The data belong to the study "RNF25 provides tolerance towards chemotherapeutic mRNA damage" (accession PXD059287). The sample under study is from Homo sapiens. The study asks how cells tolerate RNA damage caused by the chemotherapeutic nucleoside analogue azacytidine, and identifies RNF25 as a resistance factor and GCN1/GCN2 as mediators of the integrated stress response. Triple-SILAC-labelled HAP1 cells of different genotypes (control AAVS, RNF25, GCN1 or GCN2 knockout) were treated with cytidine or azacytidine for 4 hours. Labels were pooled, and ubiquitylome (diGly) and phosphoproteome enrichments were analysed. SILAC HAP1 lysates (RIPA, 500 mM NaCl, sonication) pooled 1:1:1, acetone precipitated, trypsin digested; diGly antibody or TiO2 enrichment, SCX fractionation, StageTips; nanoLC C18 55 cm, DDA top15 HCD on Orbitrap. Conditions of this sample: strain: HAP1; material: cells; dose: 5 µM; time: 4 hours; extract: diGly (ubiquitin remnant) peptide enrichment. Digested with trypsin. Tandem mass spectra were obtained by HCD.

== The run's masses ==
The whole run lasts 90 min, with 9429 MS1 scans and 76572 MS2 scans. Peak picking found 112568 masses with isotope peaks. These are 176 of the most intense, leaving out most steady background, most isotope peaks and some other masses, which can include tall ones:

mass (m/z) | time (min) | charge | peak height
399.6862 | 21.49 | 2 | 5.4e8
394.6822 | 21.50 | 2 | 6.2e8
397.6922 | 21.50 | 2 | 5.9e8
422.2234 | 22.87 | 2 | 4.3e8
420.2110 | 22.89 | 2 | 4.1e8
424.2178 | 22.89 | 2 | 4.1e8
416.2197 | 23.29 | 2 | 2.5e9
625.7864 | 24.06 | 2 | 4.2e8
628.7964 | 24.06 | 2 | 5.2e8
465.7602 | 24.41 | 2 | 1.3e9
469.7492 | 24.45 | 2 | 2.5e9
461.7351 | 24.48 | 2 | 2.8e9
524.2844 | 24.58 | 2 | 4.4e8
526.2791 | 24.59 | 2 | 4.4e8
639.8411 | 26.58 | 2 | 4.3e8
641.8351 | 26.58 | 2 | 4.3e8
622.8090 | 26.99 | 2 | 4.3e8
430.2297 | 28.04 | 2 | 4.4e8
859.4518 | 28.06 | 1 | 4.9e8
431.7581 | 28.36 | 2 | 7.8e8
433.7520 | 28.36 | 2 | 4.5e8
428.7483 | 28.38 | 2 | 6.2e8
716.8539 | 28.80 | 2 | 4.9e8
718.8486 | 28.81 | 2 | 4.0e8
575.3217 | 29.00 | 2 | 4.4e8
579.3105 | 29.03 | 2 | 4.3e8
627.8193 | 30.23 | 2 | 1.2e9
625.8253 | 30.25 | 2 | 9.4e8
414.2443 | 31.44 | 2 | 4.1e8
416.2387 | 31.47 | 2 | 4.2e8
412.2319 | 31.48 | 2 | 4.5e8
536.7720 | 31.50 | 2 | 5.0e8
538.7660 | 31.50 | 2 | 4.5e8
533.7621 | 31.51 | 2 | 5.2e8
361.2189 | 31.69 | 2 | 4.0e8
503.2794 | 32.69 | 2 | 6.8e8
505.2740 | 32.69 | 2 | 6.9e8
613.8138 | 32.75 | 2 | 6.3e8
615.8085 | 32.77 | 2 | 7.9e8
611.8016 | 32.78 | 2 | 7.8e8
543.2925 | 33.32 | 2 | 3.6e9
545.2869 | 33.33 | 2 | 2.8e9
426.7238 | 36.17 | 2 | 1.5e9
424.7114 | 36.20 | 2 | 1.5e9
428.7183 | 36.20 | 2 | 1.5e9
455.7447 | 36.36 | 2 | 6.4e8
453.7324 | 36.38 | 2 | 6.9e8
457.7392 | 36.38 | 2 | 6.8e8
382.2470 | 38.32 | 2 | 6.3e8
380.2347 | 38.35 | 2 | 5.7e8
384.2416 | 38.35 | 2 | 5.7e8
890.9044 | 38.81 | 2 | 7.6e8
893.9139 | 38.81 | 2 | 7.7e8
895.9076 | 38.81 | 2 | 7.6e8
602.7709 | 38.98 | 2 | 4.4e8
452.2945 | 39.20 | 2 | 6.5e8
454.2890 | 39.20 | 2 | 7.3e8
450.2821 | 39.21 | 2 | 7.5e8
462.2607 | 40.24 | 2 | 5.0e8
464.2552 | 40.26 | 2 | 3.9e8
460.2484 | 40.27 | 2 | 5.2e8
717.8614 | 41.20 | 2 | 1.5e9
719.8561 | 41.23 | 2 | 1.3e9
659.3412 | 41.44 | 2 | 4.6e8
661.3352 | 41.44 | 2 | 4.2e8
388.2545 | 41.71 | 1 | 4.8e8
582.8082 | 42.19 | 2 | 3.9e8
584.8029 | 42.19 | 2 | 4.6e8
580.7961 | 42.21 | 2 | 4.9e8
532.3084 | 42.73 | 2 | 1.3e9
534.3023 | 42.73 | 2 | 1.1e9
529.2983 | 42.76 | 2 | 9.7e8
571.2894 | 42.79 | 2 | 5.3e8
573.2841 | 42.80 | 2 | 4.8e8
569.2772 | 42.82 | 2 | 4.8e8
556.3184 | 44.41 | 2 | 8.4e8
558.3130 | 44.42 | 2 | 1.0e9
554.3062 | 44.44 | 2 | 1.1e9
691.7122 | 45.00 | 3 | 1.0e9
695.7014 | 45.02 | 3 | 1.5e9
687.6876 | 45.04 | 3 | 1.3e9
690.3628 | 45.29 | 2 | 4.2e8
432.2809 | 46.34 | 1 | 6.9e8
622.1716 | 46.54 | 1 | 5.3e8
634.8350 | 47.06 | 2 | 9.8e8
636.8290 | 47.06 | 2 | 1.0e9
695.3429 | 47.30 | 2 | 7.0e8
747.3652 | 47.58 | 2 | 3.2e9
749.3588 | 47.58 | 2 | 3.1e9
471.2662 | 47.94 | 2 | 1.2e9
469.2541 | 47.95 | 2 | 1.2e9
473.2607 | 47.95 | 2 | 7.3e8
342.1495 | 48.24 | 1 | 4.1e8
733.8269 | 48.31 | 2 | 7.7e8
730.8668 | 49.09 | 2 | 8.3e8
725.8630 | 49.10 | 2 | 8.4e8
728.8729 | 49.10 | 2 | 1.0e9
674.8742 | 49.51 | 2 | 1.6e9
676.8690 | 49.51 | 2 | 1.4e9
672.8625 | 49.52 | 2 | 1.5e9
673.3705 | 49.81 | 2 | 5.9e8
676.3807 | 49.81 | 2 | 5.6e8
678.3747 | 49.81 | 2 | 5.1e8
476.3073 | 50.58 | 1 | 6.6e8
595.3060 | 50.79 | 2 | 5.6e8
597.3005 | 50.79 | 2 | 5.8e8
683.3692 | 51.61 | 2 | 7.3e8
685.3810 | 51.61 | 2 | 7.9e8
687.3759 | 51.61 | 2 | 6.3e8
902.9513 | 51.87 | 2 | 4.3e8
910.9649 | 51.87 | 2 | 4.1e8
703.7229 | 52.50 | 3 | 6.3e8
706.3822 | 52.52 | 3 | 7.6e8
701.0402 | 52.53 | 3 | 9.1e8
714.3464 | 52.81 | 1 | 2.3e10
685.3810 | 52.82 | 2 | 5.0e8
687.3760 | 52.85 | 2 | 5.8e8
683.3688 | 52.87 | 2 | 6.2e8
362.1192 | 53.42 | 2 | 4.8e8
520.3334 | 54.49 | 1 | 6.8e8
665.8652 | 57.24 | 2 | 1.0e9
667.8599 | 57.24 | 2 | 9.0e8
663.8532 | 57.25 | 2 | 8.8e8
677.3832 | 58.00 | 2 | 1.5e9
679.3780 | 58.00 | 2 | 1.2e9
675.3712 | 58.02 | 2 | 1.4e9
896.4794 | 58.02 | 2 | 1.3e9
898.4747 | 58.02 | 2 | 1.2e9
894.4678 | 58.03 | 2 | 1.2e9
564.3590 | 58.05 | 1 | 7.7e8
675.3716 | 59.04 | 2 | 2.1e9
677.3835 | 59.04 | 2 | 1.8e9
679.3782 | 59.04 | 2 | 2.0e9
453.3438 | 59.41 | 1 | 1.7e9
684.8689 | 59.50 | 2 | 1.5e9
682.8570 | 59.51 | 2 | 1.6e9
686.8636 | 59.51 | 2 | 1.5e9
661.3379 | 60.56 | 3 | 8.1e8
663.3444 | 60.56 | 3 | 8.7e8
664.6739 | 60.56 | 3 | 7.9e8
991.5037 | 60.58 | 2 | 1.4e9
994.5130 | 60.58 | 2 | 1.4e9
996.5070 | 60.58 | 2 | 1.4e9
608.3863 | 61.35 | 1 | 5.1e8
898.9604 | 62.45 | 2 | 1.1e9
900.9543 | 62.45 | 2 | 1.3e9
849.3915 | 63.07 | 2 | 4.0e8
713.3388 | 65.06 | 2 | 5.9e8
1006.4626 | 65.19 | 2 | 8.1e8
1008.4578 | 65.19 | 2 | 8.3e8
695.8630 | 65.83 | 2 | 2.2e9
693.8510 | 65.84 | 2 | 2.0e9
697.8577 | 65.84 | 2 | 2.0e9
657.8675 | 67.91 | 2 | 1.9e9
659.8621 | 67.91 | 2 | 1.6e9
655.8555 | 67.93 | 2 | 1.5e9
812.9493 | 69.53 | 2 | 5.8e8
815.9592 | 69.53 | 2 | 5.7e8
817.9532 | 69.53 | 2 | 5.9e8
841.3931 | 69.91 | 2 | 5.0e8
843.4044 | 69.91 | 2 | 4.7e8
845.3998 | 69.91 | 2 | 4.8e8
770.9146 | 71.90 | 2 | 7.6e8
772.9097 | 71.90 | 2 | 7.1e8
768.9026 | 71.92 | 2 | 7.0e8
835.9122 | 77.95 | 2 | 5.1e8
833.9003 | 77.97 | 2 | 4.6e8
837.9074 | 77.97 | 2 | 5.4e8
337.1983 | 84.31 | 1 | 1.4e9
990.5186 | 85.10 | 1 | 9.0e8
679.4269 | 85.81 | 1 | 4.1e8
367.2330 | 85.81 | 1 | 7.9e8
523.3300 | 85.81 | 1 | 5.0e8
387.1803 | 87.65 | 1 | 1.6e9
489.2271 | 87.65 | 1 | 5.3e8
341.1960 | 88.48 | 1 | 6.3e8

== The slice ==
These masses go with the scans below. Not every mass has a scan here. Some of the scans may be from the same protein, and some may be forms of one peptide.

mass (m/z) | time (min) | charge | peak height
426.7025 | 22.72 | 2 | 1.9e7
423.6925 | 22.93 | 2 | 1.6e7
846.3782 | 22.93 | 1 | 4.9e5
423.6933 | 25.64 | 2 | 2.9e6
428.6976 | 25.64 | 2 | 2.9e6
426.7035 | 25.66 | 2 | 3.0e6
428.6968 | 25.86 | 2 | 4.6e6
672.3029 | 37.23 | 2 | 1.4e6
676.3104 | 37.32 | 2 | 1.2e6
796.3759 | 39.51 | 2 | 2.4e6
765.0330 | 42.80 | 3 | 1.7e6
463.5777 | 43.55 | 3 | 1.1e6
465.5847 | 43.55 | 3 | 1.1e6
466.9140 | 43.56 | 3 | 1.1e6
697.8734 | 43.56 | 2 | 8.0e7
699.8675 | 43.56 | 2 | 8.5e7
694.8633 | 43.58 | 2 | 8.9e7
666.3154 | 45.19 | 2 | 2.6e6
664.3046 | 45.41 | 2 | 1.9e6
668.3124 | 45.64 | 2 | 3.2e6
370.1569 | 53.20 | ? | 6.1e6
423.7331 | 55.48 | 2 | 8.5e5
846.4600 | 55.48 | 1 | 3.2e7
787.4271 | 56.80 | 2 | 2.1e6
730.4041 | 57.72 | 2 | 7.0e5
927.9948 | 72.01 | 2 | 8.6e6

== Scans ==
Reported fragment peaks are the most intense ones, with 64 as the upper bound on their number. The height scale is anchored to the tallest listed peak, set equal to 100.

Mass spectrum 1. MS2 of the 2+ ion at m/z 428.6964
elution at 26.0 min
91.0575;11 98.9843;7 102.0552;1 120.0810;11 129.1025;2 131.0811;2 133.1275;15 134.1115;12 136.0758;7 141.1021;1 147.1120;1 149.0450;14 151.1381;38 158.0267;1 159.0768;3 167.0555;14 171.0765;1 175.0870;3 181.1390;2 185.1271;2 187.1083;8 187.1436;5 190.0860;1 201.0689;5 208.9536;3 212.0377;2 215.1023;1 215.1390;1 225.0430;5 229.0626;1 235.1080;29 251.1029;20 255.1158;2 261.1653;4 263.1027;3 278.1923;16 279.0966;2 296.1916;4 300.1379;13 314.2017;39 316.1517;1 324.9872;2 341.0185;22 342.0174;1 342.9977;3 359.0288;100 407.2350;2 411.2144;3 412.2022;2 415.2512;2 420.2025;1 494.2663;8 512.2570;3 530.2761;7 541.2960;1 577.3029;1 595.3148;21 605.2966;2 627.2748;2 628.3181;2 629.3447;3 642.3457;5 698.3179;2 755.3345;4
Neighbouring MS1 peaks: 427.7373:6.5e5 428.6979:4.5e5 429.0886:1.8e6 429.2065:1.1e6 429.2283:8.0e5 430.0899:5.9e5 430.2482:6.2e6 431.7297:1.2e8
Interpretation: TGADVC[+125.0477]R[+10.0083] - 0.70 or other - 0.30
Protein: Condensin-2 complex subunit G2 (NCAPG2, Q86XI2), if the peptide is right
Peak assignments: a2 (131.0811) | b2 (159.0768) | y1 (185.1271) | y3 (512.2570) | y4 (627.2748) | y5 (698.3179) | y6 (755.3345)

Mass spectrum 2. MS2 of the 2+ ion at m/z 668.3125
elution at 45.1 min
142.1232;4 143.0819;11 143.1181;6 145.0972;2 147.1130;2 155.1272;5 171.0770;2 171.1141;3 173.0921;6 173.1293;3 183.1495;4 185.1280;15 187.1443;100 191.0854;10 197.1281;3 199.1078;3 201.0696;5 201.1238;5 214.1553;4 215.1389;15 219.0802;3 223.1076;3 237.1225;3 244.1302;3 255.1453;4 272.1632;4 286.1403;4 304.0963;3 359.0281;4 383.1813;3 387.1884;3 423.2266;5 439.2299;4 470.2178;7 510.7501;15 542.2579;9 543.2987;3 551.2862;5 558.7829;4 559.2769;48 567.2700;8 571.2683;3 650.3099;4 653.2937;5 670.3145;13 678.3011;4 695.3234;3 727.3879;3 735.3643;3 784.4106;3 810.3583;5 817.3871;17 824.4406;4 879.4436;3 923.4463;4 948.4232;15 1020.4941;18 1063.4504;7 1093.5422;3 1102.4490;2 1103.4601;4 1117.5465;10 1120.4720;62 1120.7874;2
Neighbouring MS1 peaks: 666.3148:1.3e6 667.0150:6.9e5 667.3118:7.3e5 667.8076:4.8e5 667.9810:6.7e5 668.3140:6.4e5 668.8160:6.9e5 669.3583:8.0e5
Interpretation: SMPPLDQPSC[+125.0477]K[+8.0142] - 0.90
Protein: Endophilin-A2 (SH3GL1, Q99961)
Peak assignments: y1 (155.1272) | a2 (191.0854) | b2-H2O (201.0696) | b2 (219.0802) | y2 (383.1813) | int PPLD (423.2266) | y3 (470.2178) | y8²⁺ (510.7501) | int PPLDQ (551.2862) | y9²⁺ (559.2769) | y4 (567.2700) | y5-NH3 (678.3011) | y5 (695.3234) | y6 (810.3583) | y7 (923.4463) | y8 (1020.4941) | y9 (1117.5465)

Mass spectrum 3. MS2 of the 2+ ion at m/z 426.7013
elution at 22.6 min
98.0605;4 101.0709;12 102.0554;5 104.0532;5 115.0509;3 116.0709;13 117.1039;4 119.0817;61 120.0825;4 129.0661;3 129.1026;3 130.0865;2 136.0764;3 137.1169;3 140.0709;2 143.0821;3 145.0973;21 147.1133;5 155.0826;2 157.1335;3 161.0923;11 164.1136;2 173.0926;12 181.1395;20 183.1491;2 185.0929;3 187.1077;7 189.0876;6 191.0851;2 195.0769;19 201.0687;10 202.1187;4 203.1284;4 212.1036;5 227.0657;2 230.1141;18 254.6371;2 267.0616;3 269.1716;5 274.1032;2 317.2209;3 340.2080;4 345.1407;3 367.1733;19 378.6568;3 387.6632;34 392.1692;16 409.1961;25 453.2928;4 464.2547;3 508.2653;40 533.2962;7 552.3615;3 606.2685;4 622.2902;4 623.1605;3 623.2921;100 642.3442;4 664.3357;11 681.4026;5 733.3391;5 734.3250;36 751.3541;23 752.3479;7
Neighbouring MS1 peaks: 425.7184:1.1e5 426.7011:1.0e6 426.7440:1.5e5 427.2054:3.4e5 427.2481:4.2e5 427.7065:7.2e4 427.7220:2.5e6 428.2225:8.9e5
Interpretation: TGADVC[+125.0477]R[+6.0201] - 0.75 or other - 0.25
Protein: Condensin-2 complex subunit G2 (NCAPG2, Q86XI2), if the peptide is right
Peak assignments: int GA-CO (101.0709) | int GA (129.0661) | y1-NH3 (164.1136) | y1 (181.1395) | a3 (202.1187) | b3-H2O (212.1036) | b3 (230.1141) | b4 (345.1407) | y6-H2O²⁺ (367.1733) | y2-NH3 (392.1692) | y2 (409.1961) | y3 (508.2653) | y4-NH3 (606.2685) | y4 (623.2921) | y6-H2O (733.3391) | y6-NH3 (734.3250) | y6 (751.3541)

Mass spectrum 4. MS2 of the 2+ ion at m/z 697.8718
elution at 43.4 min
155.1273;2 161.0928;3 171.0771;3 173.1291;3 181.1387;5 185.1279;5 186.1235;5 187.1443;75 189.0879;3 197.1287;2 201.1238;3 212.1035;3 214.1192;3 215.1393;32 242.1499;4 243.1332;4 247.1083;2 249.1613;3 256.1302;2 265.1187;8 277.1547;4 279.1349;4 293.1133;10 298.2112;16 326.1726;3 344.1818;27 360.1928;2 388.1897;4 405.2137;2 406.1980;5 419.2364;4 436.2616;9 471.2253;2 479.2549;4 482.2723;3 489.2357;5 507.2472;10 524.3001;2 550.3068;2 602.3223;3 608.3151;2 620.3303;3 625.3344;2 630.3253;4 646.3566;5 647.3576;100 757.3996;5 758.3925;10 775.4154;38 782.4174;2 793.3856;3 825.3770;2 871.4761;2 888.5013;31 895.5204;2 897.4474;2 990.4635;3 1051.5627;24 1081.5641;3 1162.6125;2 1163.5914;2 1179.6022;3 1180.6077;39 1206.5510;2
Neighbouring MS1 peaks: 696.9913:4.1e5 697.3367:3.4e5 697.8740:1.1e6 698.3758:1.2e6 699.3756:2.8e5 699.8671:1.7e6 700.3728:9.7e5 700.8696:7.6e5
Interpretation: TIEYLQPNPASR(+6) - 0.99
Protein: Endophilin-A2 (SH3GL1, Q99961) (or a close relative)
Peak assignments: y1 (181.1387) | a2 (187.1443) | b2-H2O (197.1287) | int PN (212.1035) | b2 (215.1393) | int LQ (242.1499) | int IE (243.1332) | int YL-CO (249.1613) | int PAS (256.1302) | int EY-CO (265.1187) | int YL (277.1547) | int EY (293.1133) | b3-H2O (326.1726) | b3 (344.1818) | int IEY-H2O (388.1897) | int YLQ (405.2137) | int IEY (406.1980) | y4-NH3 (419.2364) | y4 (436.2616) | b4-H2O (489.2357) | b4 (507.2472) | y5 (550.3068) | b5-H2O (602.3223) | b5 (620.3303) | y6-NH3 (630.3253) | y6 (647.3576) | y7-H2O (757.3996) | y7-NH3 (758.3925) | y7 (775.4154) | y8-NH3 (871.4761) | y8 (888.5013) | y9 (1051.5627) | y10 (1180.6077)

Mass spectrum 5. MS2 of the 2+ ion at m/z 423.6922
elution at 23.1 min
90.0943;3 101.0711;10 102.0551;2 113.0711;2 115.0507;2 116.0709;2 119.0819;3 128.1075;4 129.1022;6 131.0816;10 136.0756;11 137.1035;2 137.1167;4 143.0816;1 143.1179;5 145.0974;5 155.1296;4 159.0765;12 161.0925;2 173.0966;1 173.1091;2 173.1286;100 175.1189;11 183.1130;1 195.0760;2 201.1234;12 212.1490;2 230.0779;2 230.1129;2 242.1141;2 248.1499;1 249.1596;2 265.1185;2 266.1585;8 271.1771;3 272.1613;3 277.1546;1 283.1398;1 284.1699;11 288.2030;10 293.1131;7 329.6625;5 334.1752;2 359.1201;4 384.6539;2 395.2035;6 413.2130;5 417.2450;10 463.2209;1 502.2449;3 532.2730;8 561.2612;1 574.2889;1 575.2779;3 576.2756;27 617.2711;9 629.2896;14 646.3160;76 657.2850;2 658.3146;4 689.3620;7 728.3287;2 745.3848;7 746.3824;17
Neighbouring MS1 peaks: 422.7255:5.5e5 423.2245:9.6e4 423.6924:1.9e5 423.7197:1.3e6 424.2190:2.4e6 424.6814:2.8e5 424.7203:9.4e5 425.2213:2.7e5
Interpretation: TGADVC[+125.0477]R - 0.90
Protein: Condensin-2 complex subunit G2 (NCAPG2, Q86XI2)
Peak assignments: a2 (131.0816) | b2 (159.0765) | y1 (175.1189) | b3 (230.1129) | y3 (502.2449) | y4 (617.2711)

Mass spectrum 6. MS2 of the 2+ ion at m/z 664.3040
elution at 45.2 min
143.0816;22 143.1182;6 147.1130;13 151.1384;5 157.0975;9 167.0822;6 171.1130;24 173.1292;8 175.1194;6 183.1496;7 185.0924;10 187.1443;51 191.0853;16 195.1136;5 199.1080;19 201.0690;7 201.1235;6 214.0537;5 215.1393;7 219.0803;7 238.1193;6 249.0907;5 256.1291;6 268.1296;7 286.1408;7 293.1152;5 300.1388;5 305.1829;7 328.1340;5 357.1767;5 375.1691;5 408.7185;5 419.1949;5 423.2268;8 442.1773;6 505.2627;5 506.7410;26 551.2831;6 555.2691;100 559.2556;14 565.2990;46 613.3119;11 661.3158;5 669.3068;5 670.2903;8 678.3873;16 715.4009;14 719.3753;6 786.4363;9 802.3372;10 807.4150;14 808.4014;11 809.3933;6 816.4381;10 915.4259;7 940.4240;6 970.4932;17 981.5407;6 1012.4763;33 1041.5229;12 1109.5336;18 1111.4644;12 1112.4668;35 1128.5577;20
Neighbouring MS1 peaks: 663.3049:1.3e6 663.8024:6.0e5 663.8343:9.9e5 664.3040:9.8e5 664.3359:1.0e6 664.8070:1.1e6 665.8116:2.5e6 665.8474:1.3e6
Relative to scan 2, this peptide measures about 8.02 Da lighter. Shared peaks include that scan's b2. Moved by the same mass: that scan's y1 to 147.1130, y2 to 375.1691, y4 to 559.2556, y6 to 802.3372, y7 to 915.4259.
Interpretation: SMPPLDQPSC[+125.0477]K - 0.90
Protein: Endophilin-A2 (SH3GL1, Q99961)
Peak assignments: y1 (147.1130) | a2 (191.0853) | b2-H2O (201.0690) | b2 (219.0803) | y2 (375.1691) | int PPLD (423.2268) | y8²⁺ (506.7410) | int PPLDQ (551.2831) | y9²⁺ (555.2691) | y4 (559.2556) | y5-H2O (669.3068) | y5-NH3 (670.2903) | y6 (802.3372) | y7 (915.4259) | y8 (1012.4763) | y9 (1109.5336)
Probable co-eluting peptide: TPSAYELPYGTK [z=2] - b2 (199.1080) | b3 (286.1408) | y3 (305.1829) | b4 (357.1767) | y5 (565.2990) | y6 (678.3873) | y8 (970.4932) | y9 (1041.5229) | y10 (1128.5577)

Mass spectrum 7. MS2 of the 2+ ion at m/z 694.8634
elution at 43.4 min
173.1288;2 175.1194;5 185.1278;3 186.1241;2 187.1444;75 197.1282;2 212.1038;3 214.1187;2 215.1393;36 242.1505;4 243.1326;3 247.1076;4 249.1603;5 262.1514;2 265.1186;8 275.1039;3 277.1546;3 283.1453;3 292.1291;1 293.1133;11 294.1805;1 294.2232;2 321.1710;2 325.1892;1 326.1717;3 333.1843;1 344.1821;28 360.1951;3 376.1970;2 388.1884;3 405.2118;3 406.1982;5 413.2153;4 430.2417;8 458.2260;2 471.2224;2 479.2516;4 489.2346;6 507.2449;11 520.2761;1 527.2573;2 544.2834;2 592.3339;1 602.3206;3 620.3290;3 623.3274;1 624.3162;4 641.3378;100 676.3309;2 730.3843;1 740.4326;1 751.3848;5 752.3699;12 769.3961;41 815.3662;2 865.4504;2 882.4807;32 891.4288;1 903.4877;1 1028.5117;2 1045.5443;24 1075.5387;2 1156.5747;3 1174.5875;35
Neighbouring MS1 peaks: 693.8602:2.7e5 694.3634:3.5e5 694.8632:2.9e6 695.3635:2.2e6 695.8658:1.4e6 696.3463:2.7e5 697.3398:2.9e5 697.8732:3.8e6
Against scan 4, this peptide measures about 6.02 Da lighter. Recurring here: scan 4's b2, b3, b4 and b5. Moved by the same mass: that scan's y1 to 175.1194, y4 to 430.2417, y5 to 544.2834, y6 to 641.3378, y7 to 769.3961.
Interpretation: TIEYLQPNPASR - 0.99
Protein: Endophilin-A2 (SH3GL1, Q99961) (or a close relative)
Peak assignments: y1 (175.1194) | a2 (187.1444) | b2-H2O (197.1282) | int PN (212.1038) | b2 (215.1393) | int LQ (242.1505) | int IE (243.1326) | int YL-CO (249.1603) | y2 (262.1514) | int EY-CO (265.1186) | int EY-H2O (275.1039) | int YL (277.1546) | int EY (293.1133) | y6²⁺ (321.1710) | b3-H2O (326.1717) | b3 (344.1821) | y7-H2O²⁺ (376.1970) | int IEY-H2O (388.1884) | int YLQ (405.2118) | int IEY (406.1982) | y4-NH3 (413.2153) | y4 (430.2417) | a4 (479.2516) | b4-H2O (489.2346) | b4 (507.2449) | y5-NH3 (527.2573) | y5 (544.2834) | a5 (592.3339) | b5-H2O (602.3206) | b5 (620.3290) | y6-H2O (623.3274) | y6-NH3 (624.3162) | y6 (641.3378) | b6-H2O (730.3843) | y7-H2O (751.3848) | y7-NH3 (752.3699) | y7 (769.3961) | y8-NH3 (865.4504) | y8 (882.4807) | y9-NH3 (1028.5117) | y9 (1045.5443) | y10-H2O (1156.5747) | y10 (1174.5875)

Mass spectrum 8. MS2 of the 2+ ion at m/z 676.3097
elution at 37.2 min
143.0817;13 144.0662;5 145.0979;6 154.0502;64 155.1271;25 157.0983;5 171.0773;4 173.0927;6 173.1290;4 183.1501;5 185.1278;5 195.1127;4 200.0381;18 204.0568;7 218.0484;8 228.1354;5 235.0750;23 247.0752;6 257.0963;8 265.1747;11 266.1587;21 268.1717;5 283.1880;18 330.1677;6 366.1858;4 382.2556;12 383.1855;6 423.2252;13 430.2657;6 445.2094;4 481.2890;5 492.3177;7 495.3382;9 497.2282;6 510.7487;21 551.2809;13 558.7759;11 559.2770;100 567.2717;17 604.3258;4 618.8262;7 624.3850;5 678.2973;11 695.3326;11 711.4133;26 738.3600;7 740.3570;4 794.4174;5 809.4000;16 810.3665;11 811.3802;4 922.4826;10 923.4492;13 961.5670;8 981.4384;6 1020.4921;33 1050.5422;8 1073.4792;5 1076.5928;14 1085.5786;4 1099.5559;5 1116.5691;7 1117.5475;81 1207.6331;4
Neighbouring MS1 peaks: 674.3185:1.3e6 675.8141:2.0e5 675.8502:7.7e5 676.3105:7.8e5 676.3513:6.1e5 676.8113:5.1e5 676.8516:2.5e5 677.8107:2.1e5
Compared with scan 2, the neutral mass is about 15.99 Da heavier. The peaks in common include that scan's y4, y5, y6, y7, y8, y8²⁺, y9 and y9²⁺. Moved by the same mass: scan 2's b2 to 235.0750.
Interpretation: SM[+15.9949]PPLDQPSC[+125.0477]K[+8.0142] - 0.90
Protein: Endophilin-A2 (SH3GL1, Q99961)
Peak assignments: y1 (155.1271) | b2-CH4SO (171.0773) | int PP (195.1127) | b2 (235.0750) | y2 (383.1855) | int PPLD (423.2252) | y8²⁺ (510.7487) | int PPLDQ (551.2809) | y9²⁺ (559.2770) | y4 (567.2717) | y5-NH3 (678.2973) | y5 (695.3326) | y6 (810.3665) | y7 (923.4492) | y8 (1020.4921) | y9 (1117.5475)

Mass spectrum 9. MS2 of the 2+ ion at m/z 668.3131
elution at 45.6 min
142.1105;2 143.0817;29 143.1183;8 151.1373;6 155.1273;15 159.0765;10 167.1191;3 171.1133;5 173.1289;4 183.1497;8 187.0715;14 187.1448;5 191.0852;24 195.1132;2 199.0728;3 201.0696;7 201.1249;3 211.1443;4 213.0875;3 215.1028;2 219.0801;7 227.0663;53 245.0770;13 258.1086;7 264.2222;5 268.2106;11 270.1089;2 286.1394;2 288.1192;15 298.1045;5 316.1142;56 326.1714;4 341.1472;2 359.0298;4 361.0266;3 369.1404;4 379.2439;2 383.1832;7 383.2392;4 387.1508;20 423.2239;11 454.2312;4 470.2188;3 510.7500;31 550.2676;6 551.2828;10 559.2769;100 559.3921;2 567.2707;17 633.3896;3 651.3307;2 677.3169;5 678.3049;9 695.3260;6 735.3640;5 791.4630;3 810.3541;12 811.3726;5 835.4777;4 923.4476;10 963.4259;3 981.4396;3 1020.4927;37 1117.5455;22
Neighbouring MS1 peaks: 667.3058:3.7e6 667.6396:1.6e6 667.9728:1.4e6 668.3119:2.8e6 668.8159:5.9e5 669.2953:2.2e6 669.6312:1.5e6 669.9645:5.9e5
Same precursor as scan 2 and at about the same time. Shared peaks include that scan's y4, y5, y6, y7, y8, y8²⁺, y9 and y9²⁺.
Interpretation: SMPPLDQPSC[+125.0477]K[+8.0142] - 0.90
Protein: Endophilin-A2 (SH3GL1, Q99961)
Peak assignments: y1 (155.1273) | int PP-CO (167.1191) | int PL-CO (183.1497) | a2 (191.0852) | int PP (195.1132) | b2-H2O (201.0696) | int PL (211.1443) | b2 (219.0801) | int PLD (326.1714) | int DQP (341.1472) | y2 (383.1832) | int PPLD (423.2239) | int PLDQ (454.2312) | y3 (470.2188) | y8²⁺ (510.7500) | y9-H2O²⁺ (550.2676) | int PPLDQ (551.2828) | y9²⁺ (559.2769) | y4 (567.2707) | y5-H2O (677.3169) | y5-NH3 (678.3049) | y5 (695.3260) | y6 (810.3541) | y7 (923.4476) | y8 (1020.4927) | y9 (1117.5455)

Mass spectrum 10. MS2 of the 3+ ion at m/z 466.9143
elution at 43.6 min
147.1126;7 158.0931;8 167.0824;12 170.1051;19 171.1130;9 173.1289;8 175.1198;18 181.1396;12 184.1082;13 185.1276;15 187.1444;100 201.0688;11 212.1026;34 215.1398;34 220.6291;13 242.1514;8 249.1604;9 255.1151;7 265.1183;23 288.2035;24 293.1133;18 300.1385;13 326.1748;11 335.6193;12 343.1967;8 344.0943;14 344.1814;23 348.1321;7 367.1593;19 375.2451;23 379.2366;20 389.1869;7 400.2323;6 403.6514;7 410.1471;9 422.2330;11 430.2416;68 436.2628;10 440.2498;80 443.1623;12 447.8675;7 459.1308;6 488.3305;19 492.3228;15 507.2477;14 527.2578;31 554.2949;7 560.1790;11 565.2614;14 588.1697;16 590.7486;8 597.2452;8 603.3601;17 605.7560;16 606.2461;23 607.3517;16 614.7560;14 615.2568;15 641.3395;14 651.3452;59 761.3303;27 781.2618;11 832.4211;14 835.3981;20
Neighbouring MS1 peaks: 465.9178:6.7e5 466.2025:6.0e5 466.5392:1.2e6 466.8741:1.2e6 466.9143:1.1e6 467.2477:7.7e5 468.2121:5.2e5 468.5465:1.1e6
Relative to scan 7, the neutral mass is about 10.01 Da heavier. Recurring here: scan 7's b2, b3 and b4. Shifted by that mass, divided by the ion's charge: that scan's y1 to 185.1276, y4 to 440.2498, y5 to 554.2949, y6 to 651.3452, y6²⁺ to 326.1748.
Interpretation: TIEYLQPNPASR(+10) - 0.99
Protein: Endophilin-A2 (SH3GL1, Q99961) (or a close relative)
Peak assignments: y1 (185.1276) | a2 (187.1444) | b2 (215.1398) | y4²⁺ (220.6291) | y6²⁺ (326.1748) | y3 (343.1967) | b3 (344.1814) | y4-H2O (422.2330) | y4 (440.2498) | b4 (507.2477) | y5 (554.2949) | y6 (651.3452)

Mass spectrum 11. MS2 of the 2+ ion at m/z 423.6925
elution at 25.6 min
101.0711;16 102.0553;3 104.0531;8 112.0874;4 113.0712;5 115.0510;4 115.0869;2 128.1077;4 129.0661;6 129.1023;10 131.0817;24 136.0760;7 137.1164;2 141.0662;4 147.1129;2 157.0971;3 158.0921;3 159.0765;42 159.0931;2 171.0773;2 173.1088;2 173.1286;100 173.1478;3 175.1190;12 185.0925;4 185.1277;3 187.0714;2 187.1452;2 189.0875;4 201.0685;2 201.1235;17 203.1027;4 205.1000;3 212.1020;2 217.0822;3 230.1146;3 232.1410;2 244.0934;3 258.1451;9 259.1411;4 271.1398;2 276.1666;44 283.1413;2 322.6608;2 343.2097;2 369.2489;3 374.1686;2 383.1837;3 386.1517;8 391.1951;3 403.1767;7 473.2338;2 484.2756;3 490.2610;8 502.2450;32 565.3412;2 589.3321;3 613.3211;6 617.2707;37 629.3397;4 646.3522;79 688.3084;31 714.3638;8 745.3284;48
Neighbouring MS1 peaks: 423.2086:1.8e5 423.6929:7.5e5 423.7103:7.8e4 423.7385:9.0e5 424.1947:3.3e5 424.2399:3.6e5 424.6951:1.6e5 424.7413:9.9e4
Same precursor as scan 5, but 3 min later. Recurring here: scan 5's b2, b3, y1, y3 and y4.
Interpretation: TGADVC[+125.0477]R - 0.90
Protein: Condensin-2 complex subunit G2 (NCAPG2, Q86XI2)
Peak assignments: imm. R-NH3 (112.0874) | a2 (131.0817) | b2-H2O (141.0662) | y1-NH3 (158.0921) | b2 (159.0765) | y1 (175.1190) | b3-H2O (212.1020) | b3 (230.1146) | int GAD (244.0934) | y2-NH3 (386.1517) | y2 (403.1767) | y3 (502.2450) | y4 (617.2707) | y5 (688.3084) | y6 (745.3284)
Probable co-eluting peptide: TVGVVDTR [z=2] - b2 (201.1235) | b3 (258.1451) | y2 (276.1666) | y3 (391.1951) | y4 (490.2610) | y5 (589.3321) | y6 (646.3522)

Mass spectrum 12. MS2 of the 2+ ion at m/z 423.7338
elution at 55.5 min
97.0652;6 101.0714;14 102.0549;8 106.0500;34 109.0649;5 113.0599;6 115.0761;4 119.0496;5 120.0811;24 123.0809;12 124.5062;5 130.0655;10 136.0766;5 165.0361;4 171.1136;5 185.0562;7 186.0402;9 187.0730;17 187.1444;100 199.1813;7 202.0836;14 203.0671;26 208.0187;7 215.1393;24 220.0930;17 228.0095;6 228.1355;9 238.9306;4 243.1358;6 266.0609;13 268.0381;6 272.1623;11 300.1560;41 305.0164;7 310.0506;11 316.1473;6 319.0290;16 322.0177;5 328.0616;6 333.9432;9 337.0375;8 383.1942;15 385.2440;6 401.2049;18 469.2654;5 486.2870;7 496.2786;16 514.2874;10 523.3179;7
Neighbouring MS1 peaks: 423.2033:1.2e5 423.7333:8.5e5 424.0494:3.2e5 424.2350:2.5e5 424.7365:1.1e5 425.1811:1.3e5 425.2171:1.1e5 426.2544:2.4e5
Interpretation: TLGELLNS - 0.99
Protein: Condensin-2 complex subunit G2 (NCAPG2, Q86XI2)
Peak assignments: imm. E (102.0549) | y1 (106.0500) | int LG (171.1136) | int GE (187.0730) | a2 (187.1444) | y2-H2O (202.0836) | y2-NH3 (203.0671) | b2 (215.1393) | y2 (220.0930) | int LN (228.1355) | int EL (243.1358) | b3 (272.1623) | int LGE (300.1560) | y3-NH3 (316.1473) | b4-H2O (383.1942) | b4 (401.2049) | b5-H2O (496.2786) | b5 (514.2874)

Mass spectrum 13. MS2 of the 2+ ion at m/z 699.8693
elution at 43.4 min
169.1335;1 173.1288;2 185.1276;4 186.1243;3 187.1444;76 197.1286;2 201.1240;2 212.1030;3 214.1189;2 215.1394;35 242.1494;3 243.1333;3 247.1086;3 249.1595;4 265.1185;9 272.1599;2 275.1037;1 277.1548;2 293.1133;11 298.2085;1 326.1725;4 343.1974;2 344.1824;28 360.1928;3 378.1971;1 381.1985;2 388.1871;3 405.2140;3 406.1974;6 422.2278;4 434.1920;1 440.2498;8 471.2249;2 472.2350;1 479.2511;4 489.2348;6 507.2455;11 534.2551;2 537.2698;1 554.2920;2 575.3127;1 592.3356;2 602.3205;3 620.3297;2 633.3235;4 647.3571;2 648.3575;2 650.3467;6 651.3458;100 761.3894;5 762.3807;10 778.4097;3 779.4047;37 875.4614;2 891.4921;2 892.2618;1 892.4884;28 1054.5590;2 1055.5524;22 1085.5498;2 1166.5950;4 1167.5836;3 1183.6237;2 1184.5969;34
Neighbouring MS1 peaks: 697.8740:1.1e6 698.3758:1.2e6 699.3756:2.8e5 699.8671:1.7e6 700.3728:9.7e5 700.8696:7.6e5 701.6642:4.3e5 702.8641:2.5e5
Same neutral mass as scan 10, at another charge and at about the same time. The peaks in common include that scan's b3, b4, y1, y3, y4, y5, y6 and y6²⁺.
Interpretation: TIEYLQPNPASR(+10) - 0.99
Protein: Endophilin-A2 (SH3GL1, Q99961) (or a close relative)
Peak assignments: y1 (185.1276) | a2 (187.1444) | b2-H2O (197.1286) | int PN (212.1030) | b2 (215.1394) | int LQ (242.1494) | int IE (243.1333) | int YL-CO (249.1595) | int EY-CO (265.1185) | y2 (272.1599) | int EY-H2O (275.1037) | int YL (277.1548) | int EY (293.1133) | y6²⁺ (326.1725) | y3 (343.1974) | b3 (344.1824) | y7-H2O²⁺ (381.1985) | int IEY-H2O (388.1871) | int YLQ (405.2140) | int IEY (406.1974) | y4 (440.2498) | a4 (479.2511) | b4-H2O (489.2348) | b4 (507.2455) | int EYLQ (534.2551) | y5-NH3 (537.2698) | y5 (554.2920) | a5 (592.3356) | b5-H2O (602.3205) | b5 (620.3297) | y6 (651.3458) | y7-H2O (761.3894) | y7-NH3 (762.3807) | y7 (779.4047) | y8-NH3 (875.4614) | y8 (892.4884) | y9 (1055.5524) | y10-H2O (1166.5950) | y10 (1184.5969)

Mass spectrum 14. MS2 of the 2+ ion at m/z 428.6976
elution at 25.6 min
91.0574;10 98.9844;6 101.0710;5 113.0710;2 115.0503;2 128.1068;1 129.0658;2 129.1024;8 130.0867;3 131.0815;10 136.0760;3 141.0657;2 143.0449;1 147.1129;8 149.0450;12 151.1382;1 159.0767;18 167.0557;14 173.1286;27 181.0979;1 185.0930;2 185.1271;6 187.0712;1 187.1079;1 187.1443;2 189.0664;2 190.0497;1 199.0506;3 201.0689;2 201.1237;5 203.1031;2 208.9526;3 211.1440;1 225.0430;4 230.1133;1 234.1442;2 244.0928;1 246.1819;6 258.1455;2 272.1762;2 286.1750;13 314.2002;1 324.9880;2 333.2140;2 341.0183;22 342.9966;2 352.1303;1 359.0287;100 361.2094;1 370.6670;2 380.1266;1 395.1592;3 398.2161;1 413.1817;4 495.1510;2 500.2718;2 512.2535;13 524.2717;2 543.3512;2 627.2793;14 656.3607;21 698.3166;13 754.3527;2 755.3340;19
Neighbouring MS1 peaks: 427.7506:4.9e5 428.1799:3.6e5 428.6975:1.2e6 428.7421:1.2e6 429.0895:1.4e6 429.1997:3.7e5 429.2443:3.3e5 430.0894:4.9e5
Against scan 11, this peptide measures about 10.01 Da heavier. Shared peaks include scan 11's b2 and b3. Shifted by that mass: that scan's y1 to 185.1271, y2 to 413.1817, y3 to 512.2535, y4 to 627.2793, y5 to 698.3166.
Interpretation: TGADVC[+125.0477]R[+10.0083] - 0.90
Protein: Condensin-2 complex subunit G2 (NCAPG2, Q86XI2)
Peak assignments: a2 (131.0815) | b2-H2O (141.0657) | b2 (159.0767) | y1 (185.1271) | b3 (230.1133) | int GAD (244.0928) | y2 (413.1817) | y3 (512.2535) | y4 (627.2793) | y5 (698.3166) | y6 (755.3340)

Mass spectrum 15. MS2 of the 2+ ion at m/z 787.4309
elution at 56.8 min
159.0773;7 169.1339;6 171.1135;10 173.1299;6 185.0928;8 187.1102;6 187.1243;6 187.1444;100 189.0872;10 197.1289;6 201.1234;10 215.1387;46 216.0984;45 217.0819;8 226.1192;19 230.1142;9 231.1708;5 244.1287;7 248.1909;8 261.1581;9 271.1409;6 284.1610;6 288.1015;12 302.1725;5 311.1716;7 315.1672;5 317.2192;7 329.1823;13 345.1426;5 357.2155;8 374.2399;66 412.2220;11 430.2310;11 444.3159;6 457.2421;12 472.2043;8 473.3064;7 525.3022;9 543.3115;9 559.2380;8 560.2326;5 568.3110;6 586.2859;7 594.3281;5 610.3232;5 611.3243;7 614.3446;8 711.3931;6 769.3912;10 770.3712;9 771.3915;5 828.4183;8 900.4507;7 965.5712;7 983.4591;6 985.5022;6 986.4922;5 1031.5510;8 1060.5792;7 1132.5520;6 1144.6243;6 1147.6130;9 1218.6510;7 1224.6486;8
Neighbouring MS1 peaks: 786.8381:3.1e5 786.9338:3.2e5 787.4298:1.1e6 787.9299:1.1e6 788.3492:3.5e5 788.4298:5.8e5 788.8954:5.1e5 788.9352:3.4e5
Interpretation: TLSQLSVQEDVK(gg)I - 0.99
Protein: Activin receptor type-1B (ACVR1B, P36896)
Peak assignments: int LS-CO (173.1299) | a2 (187.1444) | b2-H2O (197.1289) | int LS (201.1234) | b2 (215.1387) | int SQ (216.0984) | b3-H2O (284.1610) | b3 (302.1725) | int LSQ-H2O (311.1716) | int SVQ (315.1672) | int LSQ (329.1823) | y2-NH3 (357.2155) | y2 (374.2399) | b4-H2O (412.2220) | b4 (430.2310) | int DVK(gg) (457.2421) | int VQED (472.2043) | y3 (473.3064) | b5-H2O (525.3022) | b5 (543.3115) | int EDVK(gg) (586.2859) | b7-H2O (711.3931) | y6-NH3 (828.4183) | y8 (1031.5510) | y9 (1144.6243)

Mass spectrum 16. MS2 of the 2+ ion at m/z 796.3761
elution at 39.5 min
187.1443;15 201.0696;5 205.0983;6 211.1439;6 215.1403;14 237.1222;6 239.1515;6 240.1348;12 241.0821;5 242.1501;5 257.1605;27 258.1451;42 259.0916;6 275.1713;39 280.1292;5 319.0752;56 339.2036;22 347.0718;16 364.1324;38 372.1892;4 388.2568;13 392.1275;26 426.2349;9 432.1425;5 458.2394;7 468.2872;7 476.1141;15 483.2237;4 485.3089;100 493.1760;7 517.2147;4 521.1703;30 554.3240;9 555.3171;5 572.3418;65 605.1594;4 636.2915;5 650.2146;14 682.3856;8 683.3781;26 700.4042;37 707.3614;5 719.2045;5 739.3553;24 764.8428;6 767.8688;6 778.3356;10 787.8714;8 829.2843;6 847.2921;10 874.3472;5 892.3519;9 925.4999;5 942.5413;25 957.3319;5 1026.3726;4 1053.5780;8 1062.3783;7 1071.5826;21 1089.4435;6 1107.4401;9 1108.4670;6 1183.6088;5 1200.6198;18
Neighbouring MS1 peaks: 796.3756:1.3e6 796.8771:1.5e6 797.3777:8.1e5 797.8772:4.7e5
Interpretation: C[+125.0477]YEEK[+114.0429]QSPLQK - 0.90
Protein: COMM domain-containing protein 4 (COMMD4, Q9H0A8)
Peak assignments: a1 (201.0696) | int PL (211.1439) | int EE-H2O (241.0821) | int LQ (242.1501) | y2-H2O (257.1605) | y2-NH3 (258.1451) | int EE (259.0916) | y2 (275.1713) | int PLQ (339.2036) | a2 (364.1324) | int EK[+114.0429] (372.1892) | y3 (388.2568) | b2 (392.1275) | int QSPL (426.2349) | int K[+114.0429]QS (458.2394) | y4-NH3 (468.2872) | y4 (485.3089) | a3 (493.1760) | b3 (521.1703) | y5-H2O (554.3240) | y5-NH3 (555.3171) | y5 (572.3418) | b4 (650.2146) | y6-H2O (682.3856) | y6-NH3 (683.3781) | y6 (700.4042) | precursor-NH3²⁺ (787.8714) | b5-H2O (874.3472) | b5 (892.3519) | y7 (942.5413) | y8-H2O (1053.5780) | y8 (1071.5826) | b7-H2O (1089.4435) | b7 (1107.4401) | y9-NH3 (1183.6088) | y9 (1200.6198)

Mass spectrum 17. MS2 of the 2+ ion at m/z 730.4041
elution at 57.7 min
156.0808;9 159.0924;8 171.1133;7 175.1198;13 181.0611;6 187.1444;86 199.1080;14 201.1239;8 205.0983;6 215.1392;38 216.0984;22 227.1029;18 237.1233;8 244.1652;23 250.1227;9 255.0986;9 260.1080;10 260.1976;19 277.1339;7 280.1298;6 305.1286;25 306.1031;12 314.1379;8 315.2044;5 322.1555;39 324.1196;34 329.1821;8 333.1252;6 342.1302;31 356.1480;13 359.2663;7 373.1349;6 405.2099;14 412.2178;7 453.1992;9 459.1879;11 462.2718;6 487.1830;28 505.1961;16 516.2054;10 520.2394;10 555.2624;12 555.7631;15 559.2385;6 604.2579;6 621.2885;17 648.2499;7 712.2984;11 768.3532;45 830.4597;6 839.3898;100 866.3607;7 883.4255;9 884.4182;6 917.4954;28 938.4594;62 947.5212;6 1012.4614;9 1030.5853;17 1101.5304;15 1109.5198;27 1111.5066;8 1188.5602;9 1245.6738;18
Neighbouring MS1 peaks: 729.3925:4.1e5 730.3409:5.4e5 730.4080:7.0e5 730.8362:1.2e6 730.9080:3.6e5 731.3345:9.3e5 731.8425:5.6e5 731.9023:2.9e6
Compared with scan 15, the neutral mass is about 114.05 Da lighter. Recurring here: that scan's b2. Moved by the same mass: that scan's y8 to 917.4954, y9 to 1030.5853.
Interpretation: TLSQLSVQEDVKI - 0.99
Protein: Activin receptor type-1B (ACVR1B, P36896)
Peak assignments: a2 (187.1444) | b2 (215.1392) | y2 (260.1976) | int LSQ (329.1821) | y3 (359.2663) | int QED (373.1349) | b4-H2O (412.2178) | y7 (830.4597) | y8 (917.4954) | y9 (1030.5853) | y11 (1245.6738)

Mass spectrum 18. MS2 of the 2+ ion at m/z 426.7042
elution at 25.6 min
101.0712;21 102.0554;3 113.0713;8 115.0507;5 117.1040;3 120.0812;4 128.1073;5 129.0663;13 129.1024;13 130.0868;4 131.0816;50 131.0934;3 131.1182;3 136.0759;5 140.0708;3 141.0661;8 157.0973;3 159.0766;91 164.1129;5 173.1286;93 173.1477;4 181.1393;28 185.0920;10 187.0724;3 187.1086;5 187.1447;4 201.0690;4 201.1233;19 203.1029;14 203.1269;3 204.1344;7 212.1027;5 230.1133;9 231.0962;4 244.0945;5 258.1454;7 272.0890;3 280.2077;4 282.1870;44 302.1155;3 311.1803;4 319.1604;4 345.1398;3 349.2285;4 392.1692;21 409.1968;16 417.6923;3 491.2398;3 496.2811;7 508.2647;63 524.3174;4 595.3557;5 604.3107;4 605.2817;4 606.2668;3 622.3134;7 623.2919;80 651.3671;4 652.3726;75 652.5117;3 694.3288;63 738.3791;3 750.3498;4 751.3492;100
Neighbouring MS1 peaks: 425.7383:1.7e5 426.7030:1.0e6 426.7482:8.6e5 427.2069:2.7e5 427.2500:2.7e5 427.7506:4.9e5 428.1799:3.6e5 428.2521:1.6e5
Against scan 11, this peptide measures about 6.02 Da heavier. Shared peaks include scan 11's b2 and b3. Shifted by that mass: that scan's y1 to 181.1393, y2 to 409.1968, y3 to 508.2647, y4 to 623.2919, y5 to 694.3288.
Interpretation: TGADVC[+125.0477]R[+6.0201] - 0.90
Protein: Condensin-2 complex subunit G2 (NCAPG2, Q86XI2)
Peak assignments: int GA-CO (101.0712) | int GA (129.0663) | a2 (131.0816) | b2-H2O (141.0661) | b2 (159.0766) | y1-NH3 (164.1129) | y1 (181.1393) | int AD (187.0724) | b3-H2O (212.1027) | b3 (230.1133) | int GAD (244.0945) | b4 (345.1398) | y2-NH3 (392.1692) | y2 (409.1968) | y3-NH3 (491.2398) | y3 (508.2647) | y4-H2O (605.2817) | y4-NH3 (606.2668) | y4 (623.2919) | y5 (694.3288) | y6 (751.3492)

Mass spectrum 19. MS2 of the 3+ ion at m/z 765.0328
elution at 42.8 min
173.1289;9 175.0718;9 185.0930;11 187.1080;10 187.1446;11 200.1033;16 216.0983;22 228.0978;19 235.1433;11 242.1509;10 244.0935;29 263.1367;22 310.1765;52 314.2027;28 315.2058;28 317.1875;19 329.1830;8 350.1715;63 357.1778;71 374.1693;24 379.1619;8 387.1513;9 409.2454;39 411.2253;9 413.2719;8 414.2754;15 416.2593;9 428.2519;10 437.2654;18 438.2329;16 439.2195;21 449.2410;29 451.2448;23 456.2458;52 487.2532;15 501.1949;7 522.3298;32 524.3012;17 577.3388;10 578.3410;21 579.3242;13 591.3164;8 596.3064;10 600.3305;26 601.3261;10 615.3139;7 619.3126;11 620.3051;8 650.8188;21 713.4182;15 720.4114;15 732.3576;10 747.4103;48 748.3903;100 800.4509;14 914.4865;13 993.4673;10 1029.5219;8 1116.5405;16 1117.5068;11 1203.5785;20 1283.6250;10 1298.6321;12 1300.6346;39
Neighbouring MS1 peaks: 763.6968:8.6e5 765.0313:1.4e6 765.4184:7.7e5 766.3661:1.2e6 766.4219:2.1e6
Interpretation: SSAQLQTNYPSSDNSLYTNAK(+4) - 0.99
Protein: Protein max (MAX, P61244)
Peak assignments: b2 (175.0718) | b3-H2O (228.0978) | b4 (374.1693) | int TNY (379.1619) | int PSSD (387.1513) | y4 (437.2654) | y8-NH3²⁺ (449.2410) | b5 (487.2532) | int PSSDN (501.1949) | y5 (600.3305) | b6 (615.3139) | y12²⁺ (650.8188) | y6 (713.4182) | y13²⁺ (732.3576) | y7 (800.4509) | y8 (914.4865) | b9 (993.4673) | y9 (1029.5219) | y10 (1116.5405) | y11 (1203.5785) | y12-NH3 (1283.6250) | y12 (1300.6346)

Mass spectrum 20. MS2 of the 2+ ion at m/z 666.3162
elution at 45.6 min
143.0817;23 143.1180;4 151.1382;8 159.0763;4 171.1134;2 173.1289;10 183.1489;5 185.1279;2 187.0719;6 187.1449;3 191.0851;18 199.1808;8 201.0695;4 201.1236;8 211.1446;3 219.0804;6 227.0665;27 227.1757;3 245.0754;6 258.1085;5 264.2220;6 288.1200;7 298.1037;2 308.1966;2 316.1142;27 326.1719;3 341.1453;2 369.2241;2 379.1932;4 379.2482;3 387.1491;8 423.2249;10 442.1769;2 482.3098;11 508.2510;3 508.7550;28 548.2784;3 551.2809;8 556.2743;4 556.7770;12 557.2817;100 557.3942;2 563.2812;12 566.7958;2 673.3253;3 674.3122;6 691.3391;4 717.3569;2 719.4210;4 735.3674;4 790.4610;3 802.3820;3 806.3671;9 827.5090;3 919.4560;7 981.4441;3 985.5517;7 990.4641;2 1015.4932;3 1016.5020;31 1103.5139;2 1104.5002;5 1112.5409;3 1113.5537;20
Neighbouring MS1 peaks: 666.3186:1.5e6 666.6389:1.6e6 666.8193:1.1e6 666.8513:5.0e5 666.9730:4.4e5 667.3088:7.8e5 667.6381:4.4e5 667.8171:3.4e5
Compared with scan 6, this peptide measures about 4.02 Da heavier. The peaks in common include that scan's b2. Moved by the same mass: scan 6's y1 to 151.1382, y2 to 379.1932, y4 to 563.2812, y6 to 806.3671, y7 to 919.4560.
Interpretation: SMPPLDQPSC[+125.0477]K[+4.0251] - 0.90
Protein: Endophilin-A2 (SH3GL1, Q99961)
Peak assignments: y1 (151.1382) | int PL-CO (183.1489) | a2 (191.0851) | b2-H2O (201.0695) | int PL (211.1446) | b2 (219.0804) | int PPL (308.1966) | int PLD (326.1719) | int DQP (341.1453) | y2 (379.1932) | int PPLD (423.2249) | y8²⁺ (508.7550) | y9-H2O²⁺ (548.2784) | int PPLDQ (551.2809) | y9²⁺ (557.2817) | y4 (563.2812) | y5-H2O (673.3253) | y5-NH3 (674.3122) | y5 (691.3391) | y6 (806.3671) | y7 (919.4560) | y8 (1016.5020) | y9 (1113.5537)

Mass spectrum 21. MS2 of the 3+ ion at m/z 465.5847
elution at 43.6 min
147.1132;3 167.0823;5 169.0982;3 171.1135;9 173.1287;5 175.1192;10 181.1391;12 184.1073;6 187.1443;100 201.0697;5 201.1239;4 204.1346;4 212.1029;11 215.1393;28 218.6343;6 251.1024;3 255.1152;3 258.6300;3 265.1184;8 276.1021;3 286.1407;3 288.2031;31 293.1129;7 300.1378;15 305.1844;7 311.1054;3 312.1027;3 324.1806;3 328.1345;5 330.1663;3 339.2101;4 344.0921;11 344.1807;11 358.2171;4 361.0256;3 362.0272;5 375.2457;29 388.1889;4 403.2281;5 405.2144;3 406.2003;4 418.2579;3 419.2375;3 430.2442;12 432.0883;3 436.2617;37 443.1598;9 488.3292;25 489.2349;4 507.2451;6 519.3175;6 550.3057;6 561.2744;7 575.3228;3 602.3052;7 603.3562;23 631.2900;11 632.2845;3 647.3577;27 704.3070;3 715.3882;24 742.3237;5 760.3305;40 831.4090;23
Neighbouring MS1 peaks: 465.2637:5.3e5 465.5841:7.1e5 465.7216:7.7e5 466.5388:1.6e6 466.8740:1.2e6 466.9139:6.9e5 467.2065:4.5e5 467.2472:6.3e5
Same neutral mass as scan 4, in a different charge state and at about the same time. The peaks in common include that scan's b2, b3, b4, y1, y4, y5 and y6.
Interpretation: TIEYLQPNPASR(+6) - 0.99
Protein: Endophilin-A2 (SH3GL1, Q99961) (or a close relative)
Peak assignments: y1 (181.1391) | a2 (187.1443) | b2 (215.1393) | y4²⁺ (218.6343) | y6²⁺ (324.1806) | y3 (339.2101) | b3 (344.1807) | int IEY-H2O (388.1889) | int YLQ (405.2144) | int IEY (406.2003) | y4-NH3 (419.2375) | y4 (436.2617) | b4-H2O (489.2349) | b4 (507.2451) | y5 (550.3057) | y6 (647.3577)

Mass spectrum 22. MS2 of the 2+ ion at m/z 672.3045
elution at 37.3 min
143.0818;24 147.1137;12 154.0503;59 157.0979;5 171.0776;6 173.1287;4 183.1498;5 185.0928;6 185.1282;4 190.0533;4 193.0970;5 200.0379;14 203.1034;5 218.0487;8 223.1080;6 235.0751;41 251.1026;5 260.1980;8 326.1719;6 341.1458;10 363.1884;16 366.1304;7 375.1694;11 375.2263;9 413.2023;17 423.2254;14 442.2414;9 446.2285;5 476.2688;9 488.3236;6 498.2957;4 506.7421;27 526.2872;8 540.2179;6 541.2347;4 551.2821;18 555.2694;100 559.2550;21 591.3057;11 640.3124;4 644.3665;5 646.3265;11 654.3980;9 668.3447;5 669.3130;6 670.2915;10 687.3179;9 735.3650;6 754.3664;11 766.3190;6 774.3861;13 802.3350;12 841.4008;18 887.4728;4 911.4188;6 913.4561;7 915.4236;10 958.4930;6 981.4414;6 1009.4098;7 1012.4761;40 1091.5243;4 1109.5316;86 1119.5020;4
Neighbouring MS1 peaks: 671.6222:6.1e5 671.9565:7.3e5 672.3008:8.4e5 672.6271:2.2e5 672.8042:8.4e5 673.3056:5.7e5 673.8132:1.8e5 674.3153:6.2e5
Compared with scan 8, this peptide measures about 8.01 Da lighter. Shared peaks include that scan's b2. Shifted by that mass: that scan's y1 to 147.1137, y2 to 375.1694, y4 to 559.2550, y5 to 687.3179, y7 to 915.4236.
Interpretation: SM[+15.9949]PPLDQPSC[+125.0477]K - 0.90
Protein: Endophilin-A2 (SH3GL1, Q99961)
Peak assignments: y1 (147.1137) | int PS-CO (157.0979) | b2-CH4SO (171.0776) | int PS (185.0928) | b2 (235.0751) | int PLD (326.1719) | int DQP (341.1458) | y2 (375.1694) | int PPLD (423.2254) | y8²⁺ (506.7421) | int PPLDQ (551.2821) | y9²⁺ (555.2694) | y4 (559.2550) | y5-NH3 (670.2915) | y5 (687.3179) | y6 (802.3350) | y7 (915.4236) | y8 (1012.4761) | y9-H2O (1091.5243) | y9 (1109.5316)

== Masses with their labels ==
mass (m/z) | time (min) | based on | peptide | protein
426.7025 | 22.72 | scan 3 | TGADVC[+125.0477]R[+6.0201] (uncertain) | NCAPG2, if the peptide is right
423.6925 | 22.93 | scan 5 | TGADVC[+125.0477]R | NCAPG2
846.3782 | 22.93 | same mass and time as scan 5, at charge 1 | TGADVC[+125.0477]R | NCAPG2
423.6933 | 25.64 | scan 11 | TGADVC[+125.0477]R | NCAPG2
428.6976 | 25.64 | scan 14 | TGADVC[+125.0477]R[+10.0083] | NCAPG2
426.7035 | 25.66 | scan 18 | TGADVC[+125.0477]R[+6.0201] | NCAPG2
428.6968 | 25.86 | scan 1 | TGADVC[+125.0477]R[+10.0083] (uncertain) | NCAPG2, if the peptide is right
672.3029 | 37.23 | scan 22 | SM[+15.9949]PPLDQPSC[+125.0477]K | SH3GL1
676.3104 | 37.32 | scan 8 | SM[+15.9949]PPLDQPSC[+125.0477]K[+8.0142] | SH3GL1
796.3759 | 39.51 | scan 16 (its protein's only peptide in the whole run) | C[+125.0477]YEEK[+114.0429]QSPLQK | COMMD4 (rests on one peptide)
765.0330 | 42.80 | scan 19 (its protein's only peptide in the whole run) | SSAQLQTNYPSSDNSLYTNAK(+4) | MAX (rests on one peptide)
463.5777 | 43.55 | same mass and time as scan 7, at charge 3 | TIEYLQPNPASR | SH3GL1 (or a close relative)
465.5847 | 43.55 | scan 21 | TIEYLQPNPASR(+6) | SH3GL1 (or a close relative)
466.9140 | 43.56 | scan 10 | TIEYLQPNPASR(+10) | SH3GL1 (or a close relative)
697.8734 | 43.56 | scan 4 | TIEYLQPNPASR(+6) | SH3GL1 (or a close relative)
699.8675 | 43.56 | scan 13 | TIEYLQPNPASR(+10) | SH3GL1 (or a close relative)
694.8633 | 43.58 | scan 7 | TIEYLQPNPASR | SH3GL1 (or a close relative)
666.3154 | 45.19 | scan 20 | SMPPLDQPSC[+125.0477]K[+4.0251] | SH3GL1
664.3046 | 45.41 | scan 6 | SMPPLDQPSC[+125.0477]K | SH3GL1
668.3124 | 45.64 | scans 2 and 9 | SMPPLDQPSC[+125.0477]K[+8.0142] | SH3GL1
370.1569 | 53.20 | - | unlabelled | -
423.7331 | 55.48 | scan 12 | TLGELLNS | NCAPG2
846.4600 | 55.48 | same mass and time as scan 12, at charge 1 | TLGELLNS | NCAPG2
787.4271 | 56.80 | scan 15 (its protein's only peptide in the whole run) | TLSQLSVQEDVK(gg)I | ACVR1B (rests on one peptide)
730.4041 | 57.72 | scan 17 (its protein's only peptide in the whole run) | TLSQLSVQEDVKI | ACVR1B (rests on one peptide)
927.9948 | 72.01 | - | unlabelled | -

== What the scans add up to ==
- Scans 2, 4, 6, 7, 8, 9, 10, 13, 20, 21 and 22: 2 peptides of Endophilin-A2 (SH3GL1, Q99961). These scans cover residues 54-65 and 302-312 of its 368 residues. 1 of the peptides could also come from a close relative.
- Scans 5, 11, 12, 14 and 18: 2 peptides of Condensin-2 complex subunit G2 (NCAPG2, Q86XI2). These scans cover residues 179-185 and 1136-1143 of its 1143 residues. Scans 1 and 3 may belong here too.